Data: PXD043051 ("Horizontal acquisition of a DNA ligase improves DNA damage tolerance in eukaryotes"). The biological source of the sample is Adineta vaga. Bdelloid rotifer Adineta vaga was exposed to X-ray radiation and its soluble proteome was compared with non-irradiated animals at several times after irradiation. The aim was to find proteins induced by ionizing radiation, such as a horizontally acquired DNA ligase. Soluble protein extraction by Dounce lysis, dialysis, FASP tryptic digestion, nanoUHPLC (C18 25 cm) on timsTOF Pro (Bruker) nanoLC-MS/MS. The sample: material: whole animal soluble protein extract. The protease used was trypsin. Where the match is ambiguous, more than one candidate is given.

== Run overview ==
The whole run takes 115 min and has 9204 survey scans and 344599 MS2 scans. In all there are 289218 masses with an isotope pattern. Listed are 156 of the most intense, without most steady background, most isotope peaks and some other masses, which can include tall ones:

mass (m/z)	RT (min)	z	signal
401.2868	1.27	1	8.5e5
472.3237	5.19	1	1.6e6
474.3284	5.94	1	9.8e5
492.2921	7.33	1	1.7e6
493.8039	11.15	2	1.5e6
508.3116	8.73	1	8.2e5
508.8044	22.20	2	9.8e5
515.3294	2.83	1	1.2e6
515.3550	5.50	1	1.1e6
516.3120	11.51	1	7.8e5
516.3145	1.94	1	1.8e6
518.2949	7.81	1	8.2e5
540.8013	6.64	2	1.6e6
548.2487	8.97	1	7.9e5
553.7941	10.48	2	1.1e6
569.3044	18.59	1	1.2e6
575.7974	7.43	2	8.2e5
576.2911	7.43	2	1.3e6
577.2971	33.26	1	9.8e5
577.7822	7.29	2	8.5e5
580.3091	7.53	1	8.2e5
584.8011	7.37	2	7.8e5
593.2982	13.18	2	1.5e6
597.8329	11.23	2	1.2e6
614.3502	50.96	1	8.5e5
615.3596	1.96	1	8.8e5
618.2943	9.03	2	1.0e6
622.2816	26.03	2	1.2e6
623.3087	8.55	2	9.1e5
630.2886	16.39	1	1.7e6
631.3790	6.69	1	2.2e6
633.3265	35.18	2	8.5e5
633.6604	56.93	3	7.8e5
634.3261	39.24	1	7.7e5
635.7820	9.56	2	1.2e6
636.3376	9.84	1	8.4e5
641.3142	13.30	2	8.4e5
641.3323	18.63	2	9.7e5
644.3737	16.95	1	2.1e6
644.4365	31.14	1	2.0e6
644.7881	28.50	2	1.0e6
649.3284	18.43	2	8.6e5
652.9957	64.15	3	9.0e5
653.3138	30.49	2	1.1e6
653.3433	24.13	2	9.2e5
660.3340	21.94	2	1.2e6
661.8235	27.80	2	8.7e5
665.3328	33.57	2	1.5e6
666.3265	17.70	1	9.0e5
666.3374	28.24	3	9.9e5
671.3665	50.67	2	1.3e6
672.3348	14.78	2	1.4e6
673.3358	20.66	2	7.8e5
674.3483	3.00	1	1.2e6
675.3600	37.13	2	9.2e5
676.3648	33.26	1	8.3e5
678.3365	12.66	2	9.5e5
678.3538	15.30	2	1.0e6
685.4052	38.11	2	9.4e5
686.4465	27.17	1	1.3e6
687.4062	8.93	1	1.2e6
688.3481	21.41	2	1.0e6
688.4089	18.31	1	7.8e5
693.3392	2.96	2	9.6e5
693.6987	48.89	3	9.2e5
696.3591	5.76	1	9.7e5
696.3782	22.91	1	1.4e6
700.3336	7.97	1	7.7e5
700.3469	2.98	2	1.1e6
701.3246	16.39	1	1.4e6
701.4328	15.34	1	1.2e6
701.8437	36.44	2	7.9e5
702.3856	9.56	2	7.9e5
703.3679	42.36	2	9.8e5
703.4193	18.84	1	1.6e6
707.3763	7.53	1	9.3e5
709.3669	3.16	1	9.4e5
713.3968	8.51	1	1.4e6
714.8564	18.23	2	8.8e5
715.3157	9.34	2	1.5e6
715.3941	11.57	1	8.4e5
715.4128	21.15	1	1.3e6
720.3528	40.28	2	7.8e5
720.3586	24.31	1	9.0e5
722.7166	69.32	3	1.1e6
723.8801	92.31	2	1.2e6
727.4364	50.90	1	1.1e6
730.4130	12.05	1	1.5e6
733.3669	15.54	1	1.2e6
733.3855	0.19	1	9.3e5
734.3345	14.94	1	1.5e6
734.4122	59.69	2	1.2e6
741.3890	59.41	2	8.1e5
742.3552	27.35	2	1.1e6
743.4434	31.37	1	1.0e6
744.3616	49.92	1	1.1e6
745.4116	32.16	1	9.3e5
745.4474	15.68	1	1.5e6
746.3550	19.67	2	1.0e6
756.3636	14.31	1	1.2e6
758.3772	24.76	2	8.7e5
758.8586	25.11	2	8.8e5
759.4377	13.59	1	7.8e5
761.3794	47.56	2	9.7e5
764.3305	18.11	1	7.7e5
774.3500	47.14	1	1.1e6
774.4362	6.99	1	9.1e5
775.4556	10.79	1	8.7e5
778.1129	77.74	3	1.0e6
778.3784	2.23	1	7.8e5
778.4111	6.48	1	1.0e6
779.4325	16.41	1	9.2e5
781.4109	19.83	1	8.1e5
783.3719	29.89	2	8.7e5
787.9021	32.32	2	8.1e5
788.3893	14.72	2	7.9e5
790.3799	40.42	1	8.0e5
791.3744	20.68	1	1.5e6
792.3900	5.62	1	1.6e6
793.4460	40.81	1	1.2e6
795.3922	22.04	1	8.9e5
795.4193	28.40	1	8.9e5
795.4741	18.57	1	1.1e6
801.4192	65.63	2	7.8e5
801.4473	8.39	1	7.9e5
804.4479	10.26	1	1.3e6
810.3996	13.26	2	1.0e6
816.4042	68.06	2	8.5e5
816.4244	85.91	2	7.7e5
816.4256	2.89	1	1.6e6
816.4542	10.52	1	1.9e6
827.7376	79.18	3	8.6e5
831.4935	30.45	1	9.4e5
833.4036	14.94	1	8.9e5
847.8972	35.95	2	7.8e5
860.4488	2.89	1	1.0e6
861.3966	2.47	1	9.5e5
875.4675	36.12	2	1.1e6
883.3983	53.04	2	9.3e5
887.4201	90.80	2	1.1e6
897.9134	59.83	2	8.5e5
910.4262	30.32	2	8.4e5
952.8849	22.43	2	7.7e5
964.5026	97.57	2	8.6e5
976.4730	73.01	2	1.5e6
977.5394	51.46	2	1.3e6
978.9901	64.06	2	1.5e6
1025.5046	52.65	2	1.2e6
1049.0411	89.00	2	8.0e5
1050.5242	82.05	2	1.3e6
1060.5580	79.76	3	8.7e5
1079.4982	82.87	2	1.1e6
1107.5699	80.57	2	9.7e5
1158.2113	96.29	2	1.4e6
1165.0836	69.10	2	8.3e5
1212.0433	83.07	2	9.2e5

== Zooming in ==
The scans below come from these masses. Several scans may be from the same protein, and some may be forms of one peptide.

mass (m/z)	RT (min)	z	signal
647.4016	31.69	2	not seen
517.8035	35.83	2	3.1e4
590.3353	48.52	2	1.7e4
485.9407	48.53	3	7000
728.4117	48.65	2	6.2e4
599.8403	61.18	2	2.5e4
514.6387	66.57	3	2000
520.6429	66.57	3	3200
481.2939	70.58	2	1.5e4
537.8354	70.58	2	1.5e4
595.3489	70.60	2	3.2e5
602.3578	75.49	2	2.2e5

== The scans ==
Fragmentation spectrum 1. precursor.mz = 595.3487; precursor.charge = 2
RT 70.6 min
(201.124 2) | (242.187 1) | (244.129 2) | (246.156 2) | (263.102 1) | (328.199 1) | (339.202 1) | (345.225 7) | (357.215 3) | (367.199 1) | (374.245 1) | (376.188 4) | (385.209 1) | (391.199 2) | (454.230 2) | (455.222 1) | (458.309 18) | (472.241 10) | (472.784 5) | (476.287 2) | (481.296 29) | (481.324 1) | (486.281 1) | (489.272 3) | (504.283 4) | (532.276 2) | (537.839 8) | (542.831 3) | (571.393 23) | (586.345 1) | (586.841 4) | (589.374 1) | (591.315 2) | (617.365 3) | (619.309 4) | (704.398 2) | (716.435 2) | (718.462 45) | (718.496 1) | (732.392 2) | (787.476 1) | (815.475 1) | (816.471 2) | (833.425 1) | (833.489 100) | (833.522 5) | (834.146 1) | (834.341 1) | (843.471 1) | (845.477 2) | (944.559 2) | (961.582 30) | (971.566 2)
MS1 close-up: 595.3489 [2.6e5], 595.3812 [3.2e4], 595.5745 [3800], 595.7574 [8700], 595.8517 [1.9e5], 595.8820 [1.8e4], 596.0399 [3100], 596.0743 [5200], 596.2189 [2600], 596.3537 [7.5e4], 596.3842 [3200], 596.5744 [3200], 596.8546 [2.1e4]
Assignment: DIKDFLLVAR (confidence 99%)
Protein: Large ribosomal subunit protein eL38 (XAT740_LOCUS61667, A0A816H7M1, Adineta ricciae)
Ion assignments:
y2	246.156
y3	345.225
y4	458.309
y5	571.393
y6	718.462
y7	833.489
y8	961.582
y8^2	481.296
y9^2	537.839
b3	357.215
b4	472.241
b5	619.309
b6	732.392
b7	845.477
y3-NH3	328.199
y7-H2O	815.475
b3-H2O	339.202
b4-H2O	454.230
a2	201.124
a5	591.315
a6	704.398
p-H2O^2	586.345
p-NH3^2	586.841
internal IK	242.187
internal KD	244.129
internal DF	263.102
internal FLL	374.245
internal DFL	376.188
internal KDF	391.199
internal DFLL	489.272
internal IKDF	504.283

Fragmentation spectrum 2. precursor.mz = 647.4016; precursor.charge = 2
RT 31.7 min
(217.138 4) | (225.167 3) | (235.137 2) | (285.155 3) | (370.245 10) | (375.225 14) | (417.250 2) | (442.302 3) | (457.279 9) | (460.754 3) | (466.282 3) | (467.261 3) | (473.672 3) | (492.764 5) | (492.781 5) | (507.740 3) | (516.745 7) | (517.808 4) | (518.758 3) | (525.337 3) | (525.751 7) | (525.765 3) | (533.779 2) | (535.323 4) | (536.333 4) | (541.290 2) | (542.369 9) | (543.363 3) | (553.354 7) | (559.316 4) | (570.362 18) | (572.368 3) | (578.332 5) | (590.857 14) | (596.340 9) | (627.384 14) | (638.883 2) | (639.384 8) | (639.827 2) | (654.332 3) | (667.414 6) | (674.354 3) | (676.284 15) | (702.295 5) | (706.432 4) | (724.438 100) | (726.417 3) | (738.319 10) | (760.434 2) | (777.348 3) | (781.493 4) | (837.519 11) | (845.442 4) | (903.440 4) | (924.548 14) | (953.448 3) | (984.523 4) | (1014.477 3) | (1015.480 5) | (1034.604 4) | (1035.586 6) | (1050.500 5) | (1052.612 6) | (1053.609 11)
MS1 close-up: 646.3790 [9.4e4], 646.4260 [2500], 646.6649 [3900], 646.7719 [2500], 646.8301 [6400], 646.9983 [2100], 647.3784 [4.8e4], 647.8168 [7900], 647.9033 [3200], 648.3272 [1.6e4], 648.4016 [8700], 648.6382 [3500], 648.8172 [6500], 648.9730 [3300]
Assignment: LKQSLPPGLNVK (confidence 99%)
Protein: Large ribosomal subunit protein eL38 (XAT740_LOCUS61667, A0A816H7M1, Adineta ricciae)
Ion assignments:
y6	627.384
y7	724.438
y8	837.519
y9	924.548
y10	1052.612
y11^2	590.857
b3	370.245
b4	457.279
b5	570.362
b6	667.414
y10-H2O	1034.604
y10-NH3	1035.586
y10-H2O^2	517.808
a5	542.369
p-NH3^2	638.883
internal GLN	285.155
internal PPGLNV	578.332

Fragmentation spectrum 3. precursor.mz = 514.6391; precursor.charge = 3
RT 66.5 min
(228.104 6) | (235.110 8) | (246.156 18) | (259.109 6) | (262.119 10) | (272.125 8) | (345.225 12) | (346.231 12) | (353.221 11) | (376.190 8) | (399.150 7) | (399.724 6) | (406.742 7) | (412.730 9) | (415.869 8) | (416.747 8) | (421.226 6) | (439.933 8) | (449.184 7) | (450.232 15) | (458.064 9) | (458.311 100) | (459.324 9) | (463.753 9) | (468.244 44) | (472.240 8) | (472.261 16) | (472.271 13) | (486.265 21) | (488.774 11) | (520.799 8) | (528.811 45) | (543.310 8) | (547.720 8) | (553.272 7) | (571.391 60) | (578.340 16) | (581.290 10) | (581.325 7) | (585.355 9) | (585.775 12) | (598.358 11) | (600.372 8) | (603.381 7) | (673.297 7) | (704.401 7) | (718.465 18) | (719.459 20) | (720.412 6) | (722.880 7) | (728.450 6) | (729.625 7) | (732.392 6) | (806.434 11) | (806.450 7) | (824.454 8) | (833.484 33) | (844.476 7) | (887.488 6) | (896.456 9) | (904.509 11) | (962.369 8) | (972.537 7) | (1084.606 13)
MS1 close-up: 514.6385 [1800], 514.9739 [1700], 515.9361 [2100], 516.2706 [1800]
Compared with scan 1, this peptide measures about 352.21 Da heavier. The peaks in common include scan 1's y2, y3, y4, y5, y6 and y7. Moved by the same mass: that scan's b4 to 824.454 (b7 here), b6 to 1084.606 (b9 here).
Assignment: [Glu->pyro-Glu]-EIKDIKDFLLVAR (confidence 70%)
Protein: Large ribosomal subunit protein eL38 (XAT740_LOCUS61667, A0A816H7M1, Adineta ricciae), if the peptide is right
Ion assignments:
y2	246.156
y3	345.225
y4	458.311
y5	571.391
y6	718.465
y7	833.484
y11^3	439.933
b3	353.221
b4	468.244
b5	581.325
b7	824.454
b7^2	412.730
b8^2	486.265
b9	1084.606
b4-H2O	450.232
b7-H2O	806.434
internal DFL	376.190
internal DIKD	472.240

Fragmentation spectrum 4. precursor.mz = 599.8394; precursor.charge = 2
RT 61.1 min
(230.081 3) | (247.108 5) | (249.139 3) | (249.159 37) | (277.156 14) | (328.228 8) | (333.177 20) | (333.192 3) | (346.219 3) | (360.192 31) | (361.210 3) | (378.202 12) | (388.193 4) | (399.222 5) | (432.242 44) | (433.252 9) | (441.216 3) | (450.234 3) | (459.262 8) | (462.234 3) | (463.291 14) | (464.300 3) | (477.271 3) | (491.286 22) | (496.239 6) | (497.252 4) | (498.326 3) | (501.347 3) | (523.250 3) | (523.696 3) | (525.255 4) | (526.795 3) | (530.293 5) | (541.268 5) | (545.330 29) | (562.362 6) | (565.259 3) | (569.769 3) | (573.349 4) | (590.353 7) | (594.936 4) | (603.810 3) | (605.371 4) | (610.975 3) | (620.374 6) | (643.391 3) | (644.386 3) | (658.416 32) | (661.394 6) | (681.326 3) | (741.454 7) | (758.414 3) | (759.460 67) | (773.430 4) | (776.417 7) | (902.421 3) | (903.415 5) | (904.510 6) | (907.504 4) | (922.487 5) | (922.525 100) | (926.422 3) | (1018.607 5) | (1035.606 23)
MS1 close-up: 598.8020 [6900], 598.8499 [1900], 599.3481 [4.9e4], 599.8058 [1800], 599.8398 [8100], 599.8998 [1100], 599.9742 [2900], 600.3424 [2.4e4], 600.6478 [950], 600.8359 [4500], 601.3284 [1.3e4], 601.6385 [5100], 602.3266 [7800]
Assignment: YLYTLIVADK (confidence 99%)
Protein: Large ribosomal subunit protein eL38 (XAT740_LOCUS61667, A0A816H7M1, Adineta ricciae)
Ion assignments:
y3	333.177
y4	432.242
y5	545.330
y6	658.416
y7	759.460
y8	922.525
y9	1035.606
b2	277.156
b4	541.268
y7-H2O	741.454
y8-H2O	904.510
b4-H2O	523.250
a2	249.159
internal LYT-H2O	360.192
internal LYT	378.202
internal IVAD	399.222
internal LYTL	491.286

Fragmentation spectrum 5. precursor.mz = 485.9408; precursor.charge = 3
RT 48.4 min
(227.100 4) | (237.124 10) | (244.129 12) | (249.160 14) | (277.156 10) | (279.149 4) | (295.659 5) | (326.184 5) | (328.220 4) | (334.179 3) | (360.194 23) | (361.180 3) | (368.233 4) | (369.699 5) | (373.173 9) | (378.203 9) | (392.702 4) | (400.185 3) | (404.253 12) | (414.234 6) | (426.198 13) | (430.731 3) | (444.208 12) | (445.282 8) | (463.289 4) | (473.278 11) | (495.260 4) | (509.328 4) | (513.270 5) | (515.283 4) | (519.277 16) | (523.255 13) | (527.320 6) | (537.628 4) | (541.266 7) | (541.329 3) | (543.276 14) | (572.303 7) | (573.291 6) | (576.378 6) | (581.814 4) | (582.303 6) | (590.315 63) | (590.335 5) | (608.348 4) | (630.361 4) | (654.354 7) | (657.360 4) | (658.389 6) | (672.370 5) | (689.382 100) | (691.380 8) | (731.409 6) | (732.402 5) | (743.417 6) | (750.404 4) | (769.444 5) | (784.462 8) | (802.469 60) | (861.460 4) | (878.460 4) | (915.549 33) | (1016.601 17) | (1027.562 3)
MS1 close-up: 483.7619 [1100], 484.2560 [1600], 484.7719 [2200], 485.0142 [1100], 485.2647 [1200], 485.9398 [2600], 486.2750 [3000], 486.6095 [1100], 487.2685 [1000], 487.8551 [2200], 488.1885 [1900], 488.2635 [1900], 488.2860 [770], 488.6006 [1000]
Compared with scan 4, the neutral mass is about 257.14 Da heavier. The peaks in common include scan 4's b2 and b4. Moved by the same mass: scan 4's y3 to 590.315 (y5 here), y4 to 689.382 (y6 here), y5 to 802.469 (y7 here), y6 to 915.549 (y8 here), y7 to 1016.601 (y9 here).
Assignment: YLYTLIVADKEK (confidence 99%)
Protein: Large ribosomal subunit protein eL38 (XAT740_LOCUS61667, A0A816H7M1, Adineta ricciae)
Ion assignments:
y3	404.253
y4	519.277
y5	590.315
y5^2	295.659
y6	689.382
y7	802.469
y8	915.549
y9	1016.601
y10^2	590.335
b2	277.156
b4	541.266
b5	654.354
y5-H2O	572.303
y5-NH3	573.291
y7-H2O	784.462
b4-H2O	523.255
a2	249.160
a4	513.270
internal DK	244.129
internal LYT-H2O	360.194
internal DKE	373.173
internal LYT	378.203
internal VADK	414.234
internal ADKE	444.208

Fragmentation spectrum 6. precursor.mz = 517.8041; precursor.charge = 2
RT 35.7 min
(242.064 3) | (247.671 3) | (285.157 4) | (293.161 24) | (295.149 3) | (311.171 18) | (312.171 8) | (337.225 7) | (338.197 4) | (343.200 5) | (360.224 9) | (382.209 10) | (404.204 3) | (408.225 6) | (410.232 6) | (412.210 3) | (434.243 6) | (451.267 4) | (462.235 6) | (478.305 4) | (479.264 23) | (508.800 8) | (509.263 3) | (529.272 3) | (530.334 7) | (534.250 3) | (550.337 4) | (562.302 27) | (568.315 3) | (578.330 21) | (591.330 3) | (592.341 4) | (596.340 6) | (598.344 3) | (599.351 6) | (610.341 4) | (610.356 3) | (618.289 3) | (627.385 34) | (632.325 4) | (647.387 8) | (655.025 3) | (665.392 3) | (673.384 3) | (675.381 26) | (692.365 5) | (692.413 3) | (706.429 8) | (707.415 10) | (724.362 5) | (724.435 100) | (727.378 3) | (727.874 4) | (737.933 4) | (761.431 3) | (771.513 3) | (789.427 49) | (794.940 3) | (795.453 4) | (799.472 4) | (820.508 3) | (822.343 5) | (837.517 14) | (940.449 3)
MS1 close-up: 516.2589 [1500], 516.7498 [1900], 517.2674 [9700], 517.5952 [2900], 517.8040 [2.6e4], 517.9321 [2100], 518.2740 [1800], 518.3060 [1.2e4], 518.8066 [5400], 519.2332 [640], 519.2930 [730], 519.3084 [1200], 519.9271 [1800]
Compared with scan 2, this peptide measures about 259.20 Da lighter. Recurring here: that scan's y6, y7 and y8. Shifted by that mass: that scan's b5 to 311.171 (b3 here), b6 to 408.225 (b4 here).
Assignment: QS[Dehydrated]LPPGLNVK (confidence 85%)
Protein: Large ribosomal subunit protein eL38 (XAT740_LOCUS61667, A0A816H7M1, Adineta ricciae)
Ion assignments:
y3	360.224
y5	530.334
y6	627.385
y7	724.435
y8	837.517
b3	311.171
b4	408.225
b6	562.302
b7	675.381
b8	789.427
y3-NH3	343.200
y6-NH3	610.356
y7-NH3	707.415
y8-NH3	820.508
b3-H2O	293.161
a7	647.387
a8	761.431
p-H2O^2	508.800
internal GLN	285.157
internal PGLN	382.209
internal PPGLN	479.264
internal PPGLNV	578.330

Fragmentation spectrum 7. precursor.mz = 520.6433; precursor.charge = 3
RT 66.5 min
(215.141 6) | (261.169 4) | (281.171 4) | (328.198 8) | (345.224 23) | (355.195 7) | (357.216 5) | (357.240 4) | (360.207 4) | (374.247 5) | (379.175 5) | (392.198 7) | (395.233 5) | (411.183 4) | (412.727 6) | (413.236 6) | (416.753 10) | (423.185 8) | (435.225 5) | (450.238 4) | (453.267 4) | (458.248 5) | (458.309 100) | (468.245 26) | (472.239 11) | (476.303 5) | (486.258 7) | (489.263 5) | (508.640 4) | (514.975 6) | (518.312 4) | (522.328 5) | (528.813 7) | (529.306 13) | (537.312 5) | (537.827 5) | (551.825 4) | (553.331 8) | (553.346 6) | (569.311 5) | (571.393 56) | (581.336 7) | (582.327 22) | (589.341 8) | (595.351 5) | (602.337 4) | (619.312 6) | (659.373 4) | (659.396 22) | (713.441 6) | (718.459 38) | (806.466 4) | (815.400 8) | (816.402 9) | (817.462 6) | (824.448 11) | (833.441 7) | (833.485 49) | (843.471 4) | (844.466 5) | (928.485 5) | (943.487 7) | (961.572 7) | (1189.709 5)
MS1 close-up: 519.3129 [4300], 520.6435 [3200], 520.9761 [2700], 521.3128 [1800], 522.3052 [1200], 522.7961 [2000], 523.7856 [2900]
Relative to scan 1, the neutral mass is about 370.23 Da heavier. The peaks in common include scan 1's y3, y4, y5, y6, y7 and y8.
Assignment: EIKDIKDFLLVAR (confidence 99%)
Protein: Large ribosomal subunit protein eL38 (XAT740_LOCUS61667, A0A816H7M1, Adineta ricciae)
Ion assignments:
y3	345.224
y4	458.309
y5	571.393
y6	718.459
y7	833.485
y8	961.572
y10	1189.709
y10^2	595.351
y11^2	659.396
b4	486.258
y3-NH3	328.198
b4-H2O	468.245
b5-H2O	581.336
b7-H2O	824.448
b7-H2O^2	412.727
a2	215.141
p-NH3^3	514.975
internal DIKD	472.239

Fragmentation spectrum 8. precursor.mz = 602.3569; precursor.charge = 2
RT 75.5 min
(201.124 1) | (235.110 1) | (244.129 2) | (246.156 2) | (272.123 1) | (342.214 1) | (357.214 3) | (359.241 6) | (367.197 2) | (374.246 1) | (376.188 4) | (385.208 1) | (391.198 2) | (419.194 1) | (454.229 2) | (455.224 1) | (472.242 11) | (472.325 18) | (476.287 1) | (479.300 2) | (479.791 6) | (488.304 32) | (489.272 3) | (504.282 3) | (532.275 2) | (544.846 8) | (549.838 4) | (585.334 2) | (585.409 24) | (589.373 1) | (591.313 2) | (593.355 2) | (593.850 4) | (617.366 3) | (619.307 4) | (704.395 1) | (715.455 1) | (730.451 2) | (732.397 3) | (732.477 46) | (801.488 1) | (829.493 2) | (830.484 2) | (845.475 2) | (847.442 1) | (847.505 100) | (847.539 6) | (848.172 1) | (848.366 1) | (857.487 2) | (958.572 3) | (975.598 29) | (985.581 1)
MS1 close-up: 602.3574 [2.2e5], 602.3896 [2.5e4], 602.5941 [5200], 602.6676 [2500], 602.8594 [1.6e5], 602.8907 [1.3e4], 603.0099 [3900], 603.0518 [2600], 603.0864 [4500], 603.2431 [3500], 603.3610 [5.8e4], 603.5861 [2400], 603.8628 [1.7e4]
Assignment: DIKDFLLIAR (confidence 99%)
Protein: a variant or close relative of Large ribosomal subunit protein eL38 (XAT740_LOCUS61667, A0A816H7M1, Adineta ricciae)
Ion assignments:
y2	246.156
y3	359.241
y4	472.325
y5	585.409
y6	732.477
y7	847.505
y8	975.598
y8^2	488.304
y9^2	544.846
b3	357.214
b4	472.242
b5	619.307
b6	732.397
b7	845.475
b8	958.572
y3-NH3	342.214
y6-NH3	715.455
y7-H2O	829.493
y7-NH3	830.484
y8-H2O^2	479.300
b4-H2O	454.229
a2	201.124
a5	591.313
a6	704.395
p-H2O^2	593.355
p-NH3^2	593.850
internal KD	244.129
internal FLL	374.246
internal DFL	376.188
internal KDF	391.198
internal DFLL	489.272
internal IKDF	504.282

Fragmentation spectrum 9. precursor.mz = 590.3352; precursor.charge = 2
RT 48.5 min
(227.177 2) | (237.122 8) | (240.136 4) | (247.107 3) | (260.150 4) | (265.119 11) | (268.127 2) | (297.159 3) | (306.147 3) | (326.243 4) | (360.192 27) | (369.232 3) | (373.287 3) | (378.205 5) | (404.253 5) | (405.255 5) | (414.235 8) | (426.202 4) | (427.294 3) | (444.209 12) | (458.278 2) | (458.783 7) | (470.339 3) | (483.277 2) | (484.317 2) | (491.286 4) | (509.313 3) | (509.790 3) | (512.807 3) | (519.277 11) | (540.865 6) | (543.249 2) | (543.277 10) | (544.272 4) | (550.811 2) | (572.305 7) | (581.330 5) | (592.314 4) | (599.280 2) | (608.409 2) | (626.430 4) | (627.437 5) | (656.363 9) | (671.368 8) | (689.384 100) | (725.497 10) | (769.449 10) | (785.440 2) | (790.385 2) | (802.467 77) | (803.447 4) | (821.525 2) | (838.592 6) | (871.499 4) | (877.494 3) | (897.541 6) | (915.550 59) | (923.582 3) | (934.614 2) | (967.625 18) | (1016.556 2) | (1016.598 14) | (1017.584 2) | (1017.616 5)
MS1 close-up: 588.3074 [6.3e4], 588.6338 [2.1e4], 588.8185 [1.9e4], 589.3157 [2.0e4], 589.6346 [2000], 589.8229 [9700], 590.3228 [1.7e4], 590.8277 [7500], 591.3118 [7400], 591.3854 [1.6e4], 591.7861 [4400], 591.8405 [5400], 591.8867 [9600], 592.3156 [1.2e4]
Compared with scan 5, this peptide measures about 276.14 Da lighter. Recurring here: scan 5's y3, y4, y6, y7, y8 and y9. Shifted by that mass: that scan's b4 to 265.119 (b2 here), b5 to 378.205 (b3 here).
Assignment: YTLIVADKEK (confidence 99%)
Protein: Large ribosomal subunit protein eL38 (XAT740_LOCUS61667, A0A816H7M1, Adineta ricciae)
Ion assignments:
y3	404.253
y4	519.277
y6	689.384
y7	802.467
y8	915.550
y8^2	458.278
y9	1016.598
b2	265.119
b3	378.205
b4	491.286
y5-H2O	572.305
y6-H2O	671.368
y7-NH3	785.440
y8-H2O	897.541
b2-H2O	247.107
b3-H2O	360.192
a2	237.122
p-H2O^2	581.330
internal LI	227.177
internal LIV	326.243
internal VADK	414.235
internal TLIV	427.294
internal ADKE	444.209

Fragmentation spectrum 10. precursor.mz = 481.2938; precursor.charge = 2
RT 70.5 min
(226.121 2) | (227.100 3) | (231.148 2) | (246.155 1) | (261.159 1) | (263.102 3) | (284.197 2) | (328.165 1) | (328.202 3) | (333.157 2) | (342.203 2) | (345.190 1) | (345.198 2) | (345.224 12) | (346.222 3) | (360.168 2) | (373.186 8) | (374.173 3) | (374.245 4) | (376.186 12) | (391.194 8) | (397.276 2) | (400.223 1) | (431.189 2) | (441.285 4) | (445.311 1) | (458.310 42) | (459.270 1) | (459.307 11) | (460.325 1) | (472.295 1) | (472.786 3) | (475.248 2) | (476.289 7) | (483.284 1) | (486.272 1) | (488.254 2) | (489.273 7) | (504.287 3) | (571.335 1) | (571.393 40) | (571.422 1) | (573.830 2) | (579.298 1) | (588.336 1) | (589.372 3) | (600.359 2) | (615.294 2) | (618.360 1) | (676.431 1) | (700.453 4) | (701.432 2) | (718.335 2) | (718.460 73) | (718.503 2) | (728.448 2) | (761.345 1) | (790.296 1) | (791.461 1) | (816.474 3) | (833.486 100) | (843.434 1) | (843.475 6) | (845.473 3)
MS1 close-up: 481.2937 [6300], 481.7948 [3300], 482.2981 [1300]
Compared with scan 1, the neutral mass is about 228.11 Da lighter. The two peak together, so the shorter may have broken off the longer in the ion source. The peaks in common include that scan's y2, y3, y4, y5, y6 and y7. Moved by the same mass: scan 1's b5 to 391.194 (b3 here), b6 to 504.287 (b4 here).
Assignment: KDFLLVAR (confidence 99%)
Protein: Large ribosomal subunit protein eL38 (XAT740_LOCUS61667, A0A816H7M1, Adineta ricciae)
Ion assignments:
y2	246.155
y3	345.224
y4	458.310
y5	571.393
y6	718.460
y7	833.486
b3	391.194
b4	504.287
y3-NH3	328.202
y4-NH3	441.285
y6-NH3	701.432
b2-H2O	226.121
b2-NH3	227.100
b3-H2O	373.186
b3-NH3	374.173
b4-H2O	486.272
a4	476.289
p-H2O^2	472.295
p-NH3^2	472.786
internal FL	261.159
internal DF	263.102
internal LVA	284.197
internal FLL	374.245
internal DFL	376.186
internal DFLL	489.273

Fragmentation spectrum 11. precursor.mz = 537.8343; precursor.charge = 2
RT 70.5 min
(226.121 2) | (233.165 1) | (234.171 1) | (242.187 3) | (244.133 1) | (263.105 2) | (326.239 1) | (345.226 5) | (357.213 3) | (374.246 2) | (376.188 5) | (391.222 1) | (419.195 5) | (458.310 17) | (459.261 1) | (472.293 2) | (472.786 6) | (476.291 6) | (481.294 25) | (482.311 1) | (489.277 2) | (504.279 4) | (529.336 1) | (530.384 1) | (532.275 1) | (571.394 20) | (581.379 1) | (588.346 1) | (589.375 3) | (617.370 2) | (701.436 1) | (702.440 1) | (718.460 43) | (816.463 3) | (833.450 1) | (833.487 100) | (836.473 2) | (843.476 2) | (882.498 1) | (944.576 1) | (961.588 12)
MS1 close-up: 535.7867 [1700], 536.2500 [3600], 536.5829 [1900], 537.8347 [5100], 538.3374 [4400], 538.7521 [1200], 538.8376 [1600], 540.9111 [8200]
Against scan 10, this peptide measures about 113.08 Da heavier. The two peak together, so the shorter may have broken off the longer in the ion source. Recurring here: that scan's y3, y4, y5, y6 and y7. Moved by the same mass: that scan's b3 to 504.279 (b4 here), b4 to 617.370 (b5 here).
Assignment: IKDFLLVAR (confidence 99%)
Protein: Large ribosomal subunit protein eL38 (XAT740_LOCUS61667, A0A816H7M1, Adineta ricciae)
Ion assignments:
y3	345.226
y4	458.310
y5	571.394
y6	718.460
y7	833.487
y8	961.588
y8^2	481.294
b2	242.187
b3	357.213
b4	504.279
b5	617.370
y6-NH3	701.436
y7-NH3	816.463
y8-H2O^2	472.293
y8-NH3^2	472.786
b4-NH3^2	244.133
a4	476.291
a5	589.375
internal DF	263.105
internal FLL	374.246
internal DFL	376.188

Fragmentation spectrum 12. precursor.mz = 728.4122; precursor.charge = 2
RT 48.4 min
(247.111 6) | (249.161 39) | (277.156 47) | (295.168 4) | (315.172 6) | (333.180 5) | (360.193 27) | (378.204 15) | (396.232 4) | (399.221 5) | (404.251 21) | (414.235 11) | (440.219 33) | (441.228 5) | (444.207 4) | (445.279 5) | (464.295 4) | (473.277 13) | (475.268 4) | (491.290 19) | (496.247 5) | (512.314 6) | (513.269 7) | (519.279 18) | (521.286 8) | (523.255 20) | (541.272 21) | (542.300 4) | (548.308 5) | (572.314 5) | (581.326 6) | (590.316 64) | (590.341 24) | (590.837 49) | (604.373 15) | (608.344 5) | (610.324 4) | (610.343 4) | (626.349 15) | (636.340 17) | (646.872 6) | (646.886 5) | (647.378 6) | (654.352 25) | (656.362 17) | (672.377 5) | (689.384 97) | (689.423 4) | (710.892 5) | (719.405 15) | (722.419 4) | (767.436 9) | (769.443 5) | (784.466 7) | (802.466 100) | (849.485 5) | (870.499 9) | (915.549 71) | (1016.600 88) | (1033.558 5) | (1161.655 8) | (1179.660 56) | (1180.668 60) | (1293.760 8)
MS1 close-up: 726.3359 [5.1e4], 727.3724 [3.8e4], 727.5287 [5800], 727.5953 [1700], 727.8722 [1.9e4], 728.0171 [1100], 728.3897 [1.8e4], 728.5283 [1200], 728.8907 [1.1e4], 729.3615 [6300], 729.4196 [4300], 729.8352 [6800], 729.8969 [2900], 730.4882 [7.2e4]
Same neutral mass as scan 5, at another charge and at about the same time. Shared peaks include scan 5's y3, y4, y5, y6, y7, y8, y9 and y10^2.
Assignment: YLYTLIVADKEK (confidence 99%)
Protein: Large ribosomal subunit protein eL38 (XAT740_LOCUS61667, A0A816H7M1, Adineta ricciae)
Ion assignments:
y3	404.251
y4	519.279
y5	590.316
y6	689.384
y7	802.466
y8	915.549
y9	1016.600
y10	1179.660
y10^2	590.341
y11^2	646.872
b2	277.156
b3	440.219
b4	541.272
b5	654.352
b6	767.436
b10	1180.668
b10^2	590.837
y7-H2O	784.466
y10-H2O	1161.655
y10-H2O^2	581.326
b4-H2O	523.255
b5-H2O	636.340
a2	249.161
a4	513.269
p-H2O^2	719.405
internal LYT-H2O	360.193
internal LYT	378.204
internal VADK	414.235
internal ADKE	444.207
internal LYTL	491.290
y11^2 13C	647.378

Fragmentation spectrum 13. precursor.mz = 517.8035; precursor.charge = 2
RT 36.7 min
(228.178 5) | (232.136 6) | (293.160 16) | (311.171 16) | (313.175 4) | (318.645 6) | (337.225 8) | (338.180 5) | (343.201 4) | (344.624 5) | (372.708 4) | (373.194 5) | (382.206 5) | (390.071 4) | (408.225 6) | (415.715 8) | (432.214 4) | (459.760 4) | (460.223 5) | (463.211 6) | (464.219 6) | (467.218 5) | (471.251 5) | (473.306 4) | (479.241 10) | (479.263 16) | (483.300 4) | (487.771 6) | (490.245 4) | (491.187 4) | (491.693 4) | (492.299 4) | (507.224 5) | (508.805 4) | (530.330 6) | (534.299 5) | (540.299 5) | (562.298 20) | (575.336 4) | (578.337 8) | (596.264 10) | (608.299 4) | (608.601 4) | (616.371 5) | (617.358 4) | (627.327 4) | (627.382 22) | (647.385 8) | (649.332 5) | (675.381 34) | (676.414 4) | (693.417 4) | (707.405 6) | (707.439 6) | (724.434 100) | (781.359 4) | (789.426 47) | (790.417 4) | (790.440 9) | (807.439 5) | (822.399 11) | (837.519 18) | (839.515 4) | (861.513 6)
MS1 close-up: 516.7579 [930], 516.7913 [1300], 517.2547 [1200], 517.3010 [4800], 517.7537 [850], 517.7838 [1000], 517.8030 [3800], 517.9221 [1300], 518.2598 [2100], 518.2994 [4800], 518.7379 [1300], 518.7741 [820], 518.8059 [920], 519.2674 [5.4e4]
The same precursor as scan 6. The peaks in common include scan 6's b4, b6, b7, b8, y5, y6, y7 and y8.
Assignment: QS[Dehydrated]LPPGLNVK (confidence 85%)
Protein: Large ribosomal subunit protein eL38 (XAT740_LOCUS61667, A0A816H7M1, Adineta ricciae)
Ion assignments:
y4	473.306
y5	530.330
y6	627.382
y7	724.434
y8	837.519
b3	311.171
b4	408.225
b6	562.298
b7	675.381
b8	789.426
y3-NH3	343.201
y7-NH3	707.405
b3-H2O	293.160
a6	534.299
a7	647.385
internal PGLN	382.206
internal PPGLN	479.263

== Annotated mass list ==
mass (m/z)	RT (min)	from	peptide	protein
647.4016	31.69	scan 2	LKQSLPPGLNVK	Large ribosomal subunit protein eL38 (A0A816H7M1)
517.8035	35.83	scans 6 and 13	QS[Dehydrated]LPPGLNVK	Large ribosomal subunit protein eL38 (A0A816H7M1)
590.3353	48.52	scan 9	YTLIVADKEK	Large ribosomal subunit protein eL38 (A0A816H7M1)
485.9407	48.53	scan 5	YLYTLIVADKEK	Large ribosomal subunit protein eL38 (A0A816H7M1)
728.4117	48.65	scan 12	YLYTLIVADKEK	Large ribosomal subunit protein eL38 (A0A816H7M1)
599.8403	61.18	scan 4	YLYTLIVADK	Large ribosomal subunit protein eL38 (A0A816H7M1)
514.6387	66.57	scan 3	[Glu->pyro-Glu]-EIKDIKDFLLVAR (uncertain)	Large ribosomal subunit protein eL38 (A0A816H7M1), if the peptide is right
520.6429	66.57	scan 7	EIKDIKDFLLVAR	Large ribosomal subunit protein eL38 (A0A816H7M1)
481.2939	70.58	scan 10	KDFLLVAR	Large ribosomal subunit protein eL38 (A0A816H7M1)
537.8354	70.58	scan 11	IKDFLLVAR	Large ribosomal subunit protein eL38 (A0A816H7M1)
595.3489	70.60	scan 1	DIKDFLLVAR	Large ribosomal subunit protein eL38 (A0A816H7M1)
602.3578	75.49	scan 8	DIKDFLLIAR	a variant or close relative of Large ribosomal subunit protein eL38 (A0A816H7M1)

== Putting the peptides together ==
- Scans 1, 2, 4, 5, 6, 7, 8, 9, 10, 11, 12 and 13: 10 peptides of Large ribosomal subunit protein eL38 (XAT740_LOCUS61667, A0A816H7M1, Adineta ricciae) or of its close relatives. Scan 3 may belong here too.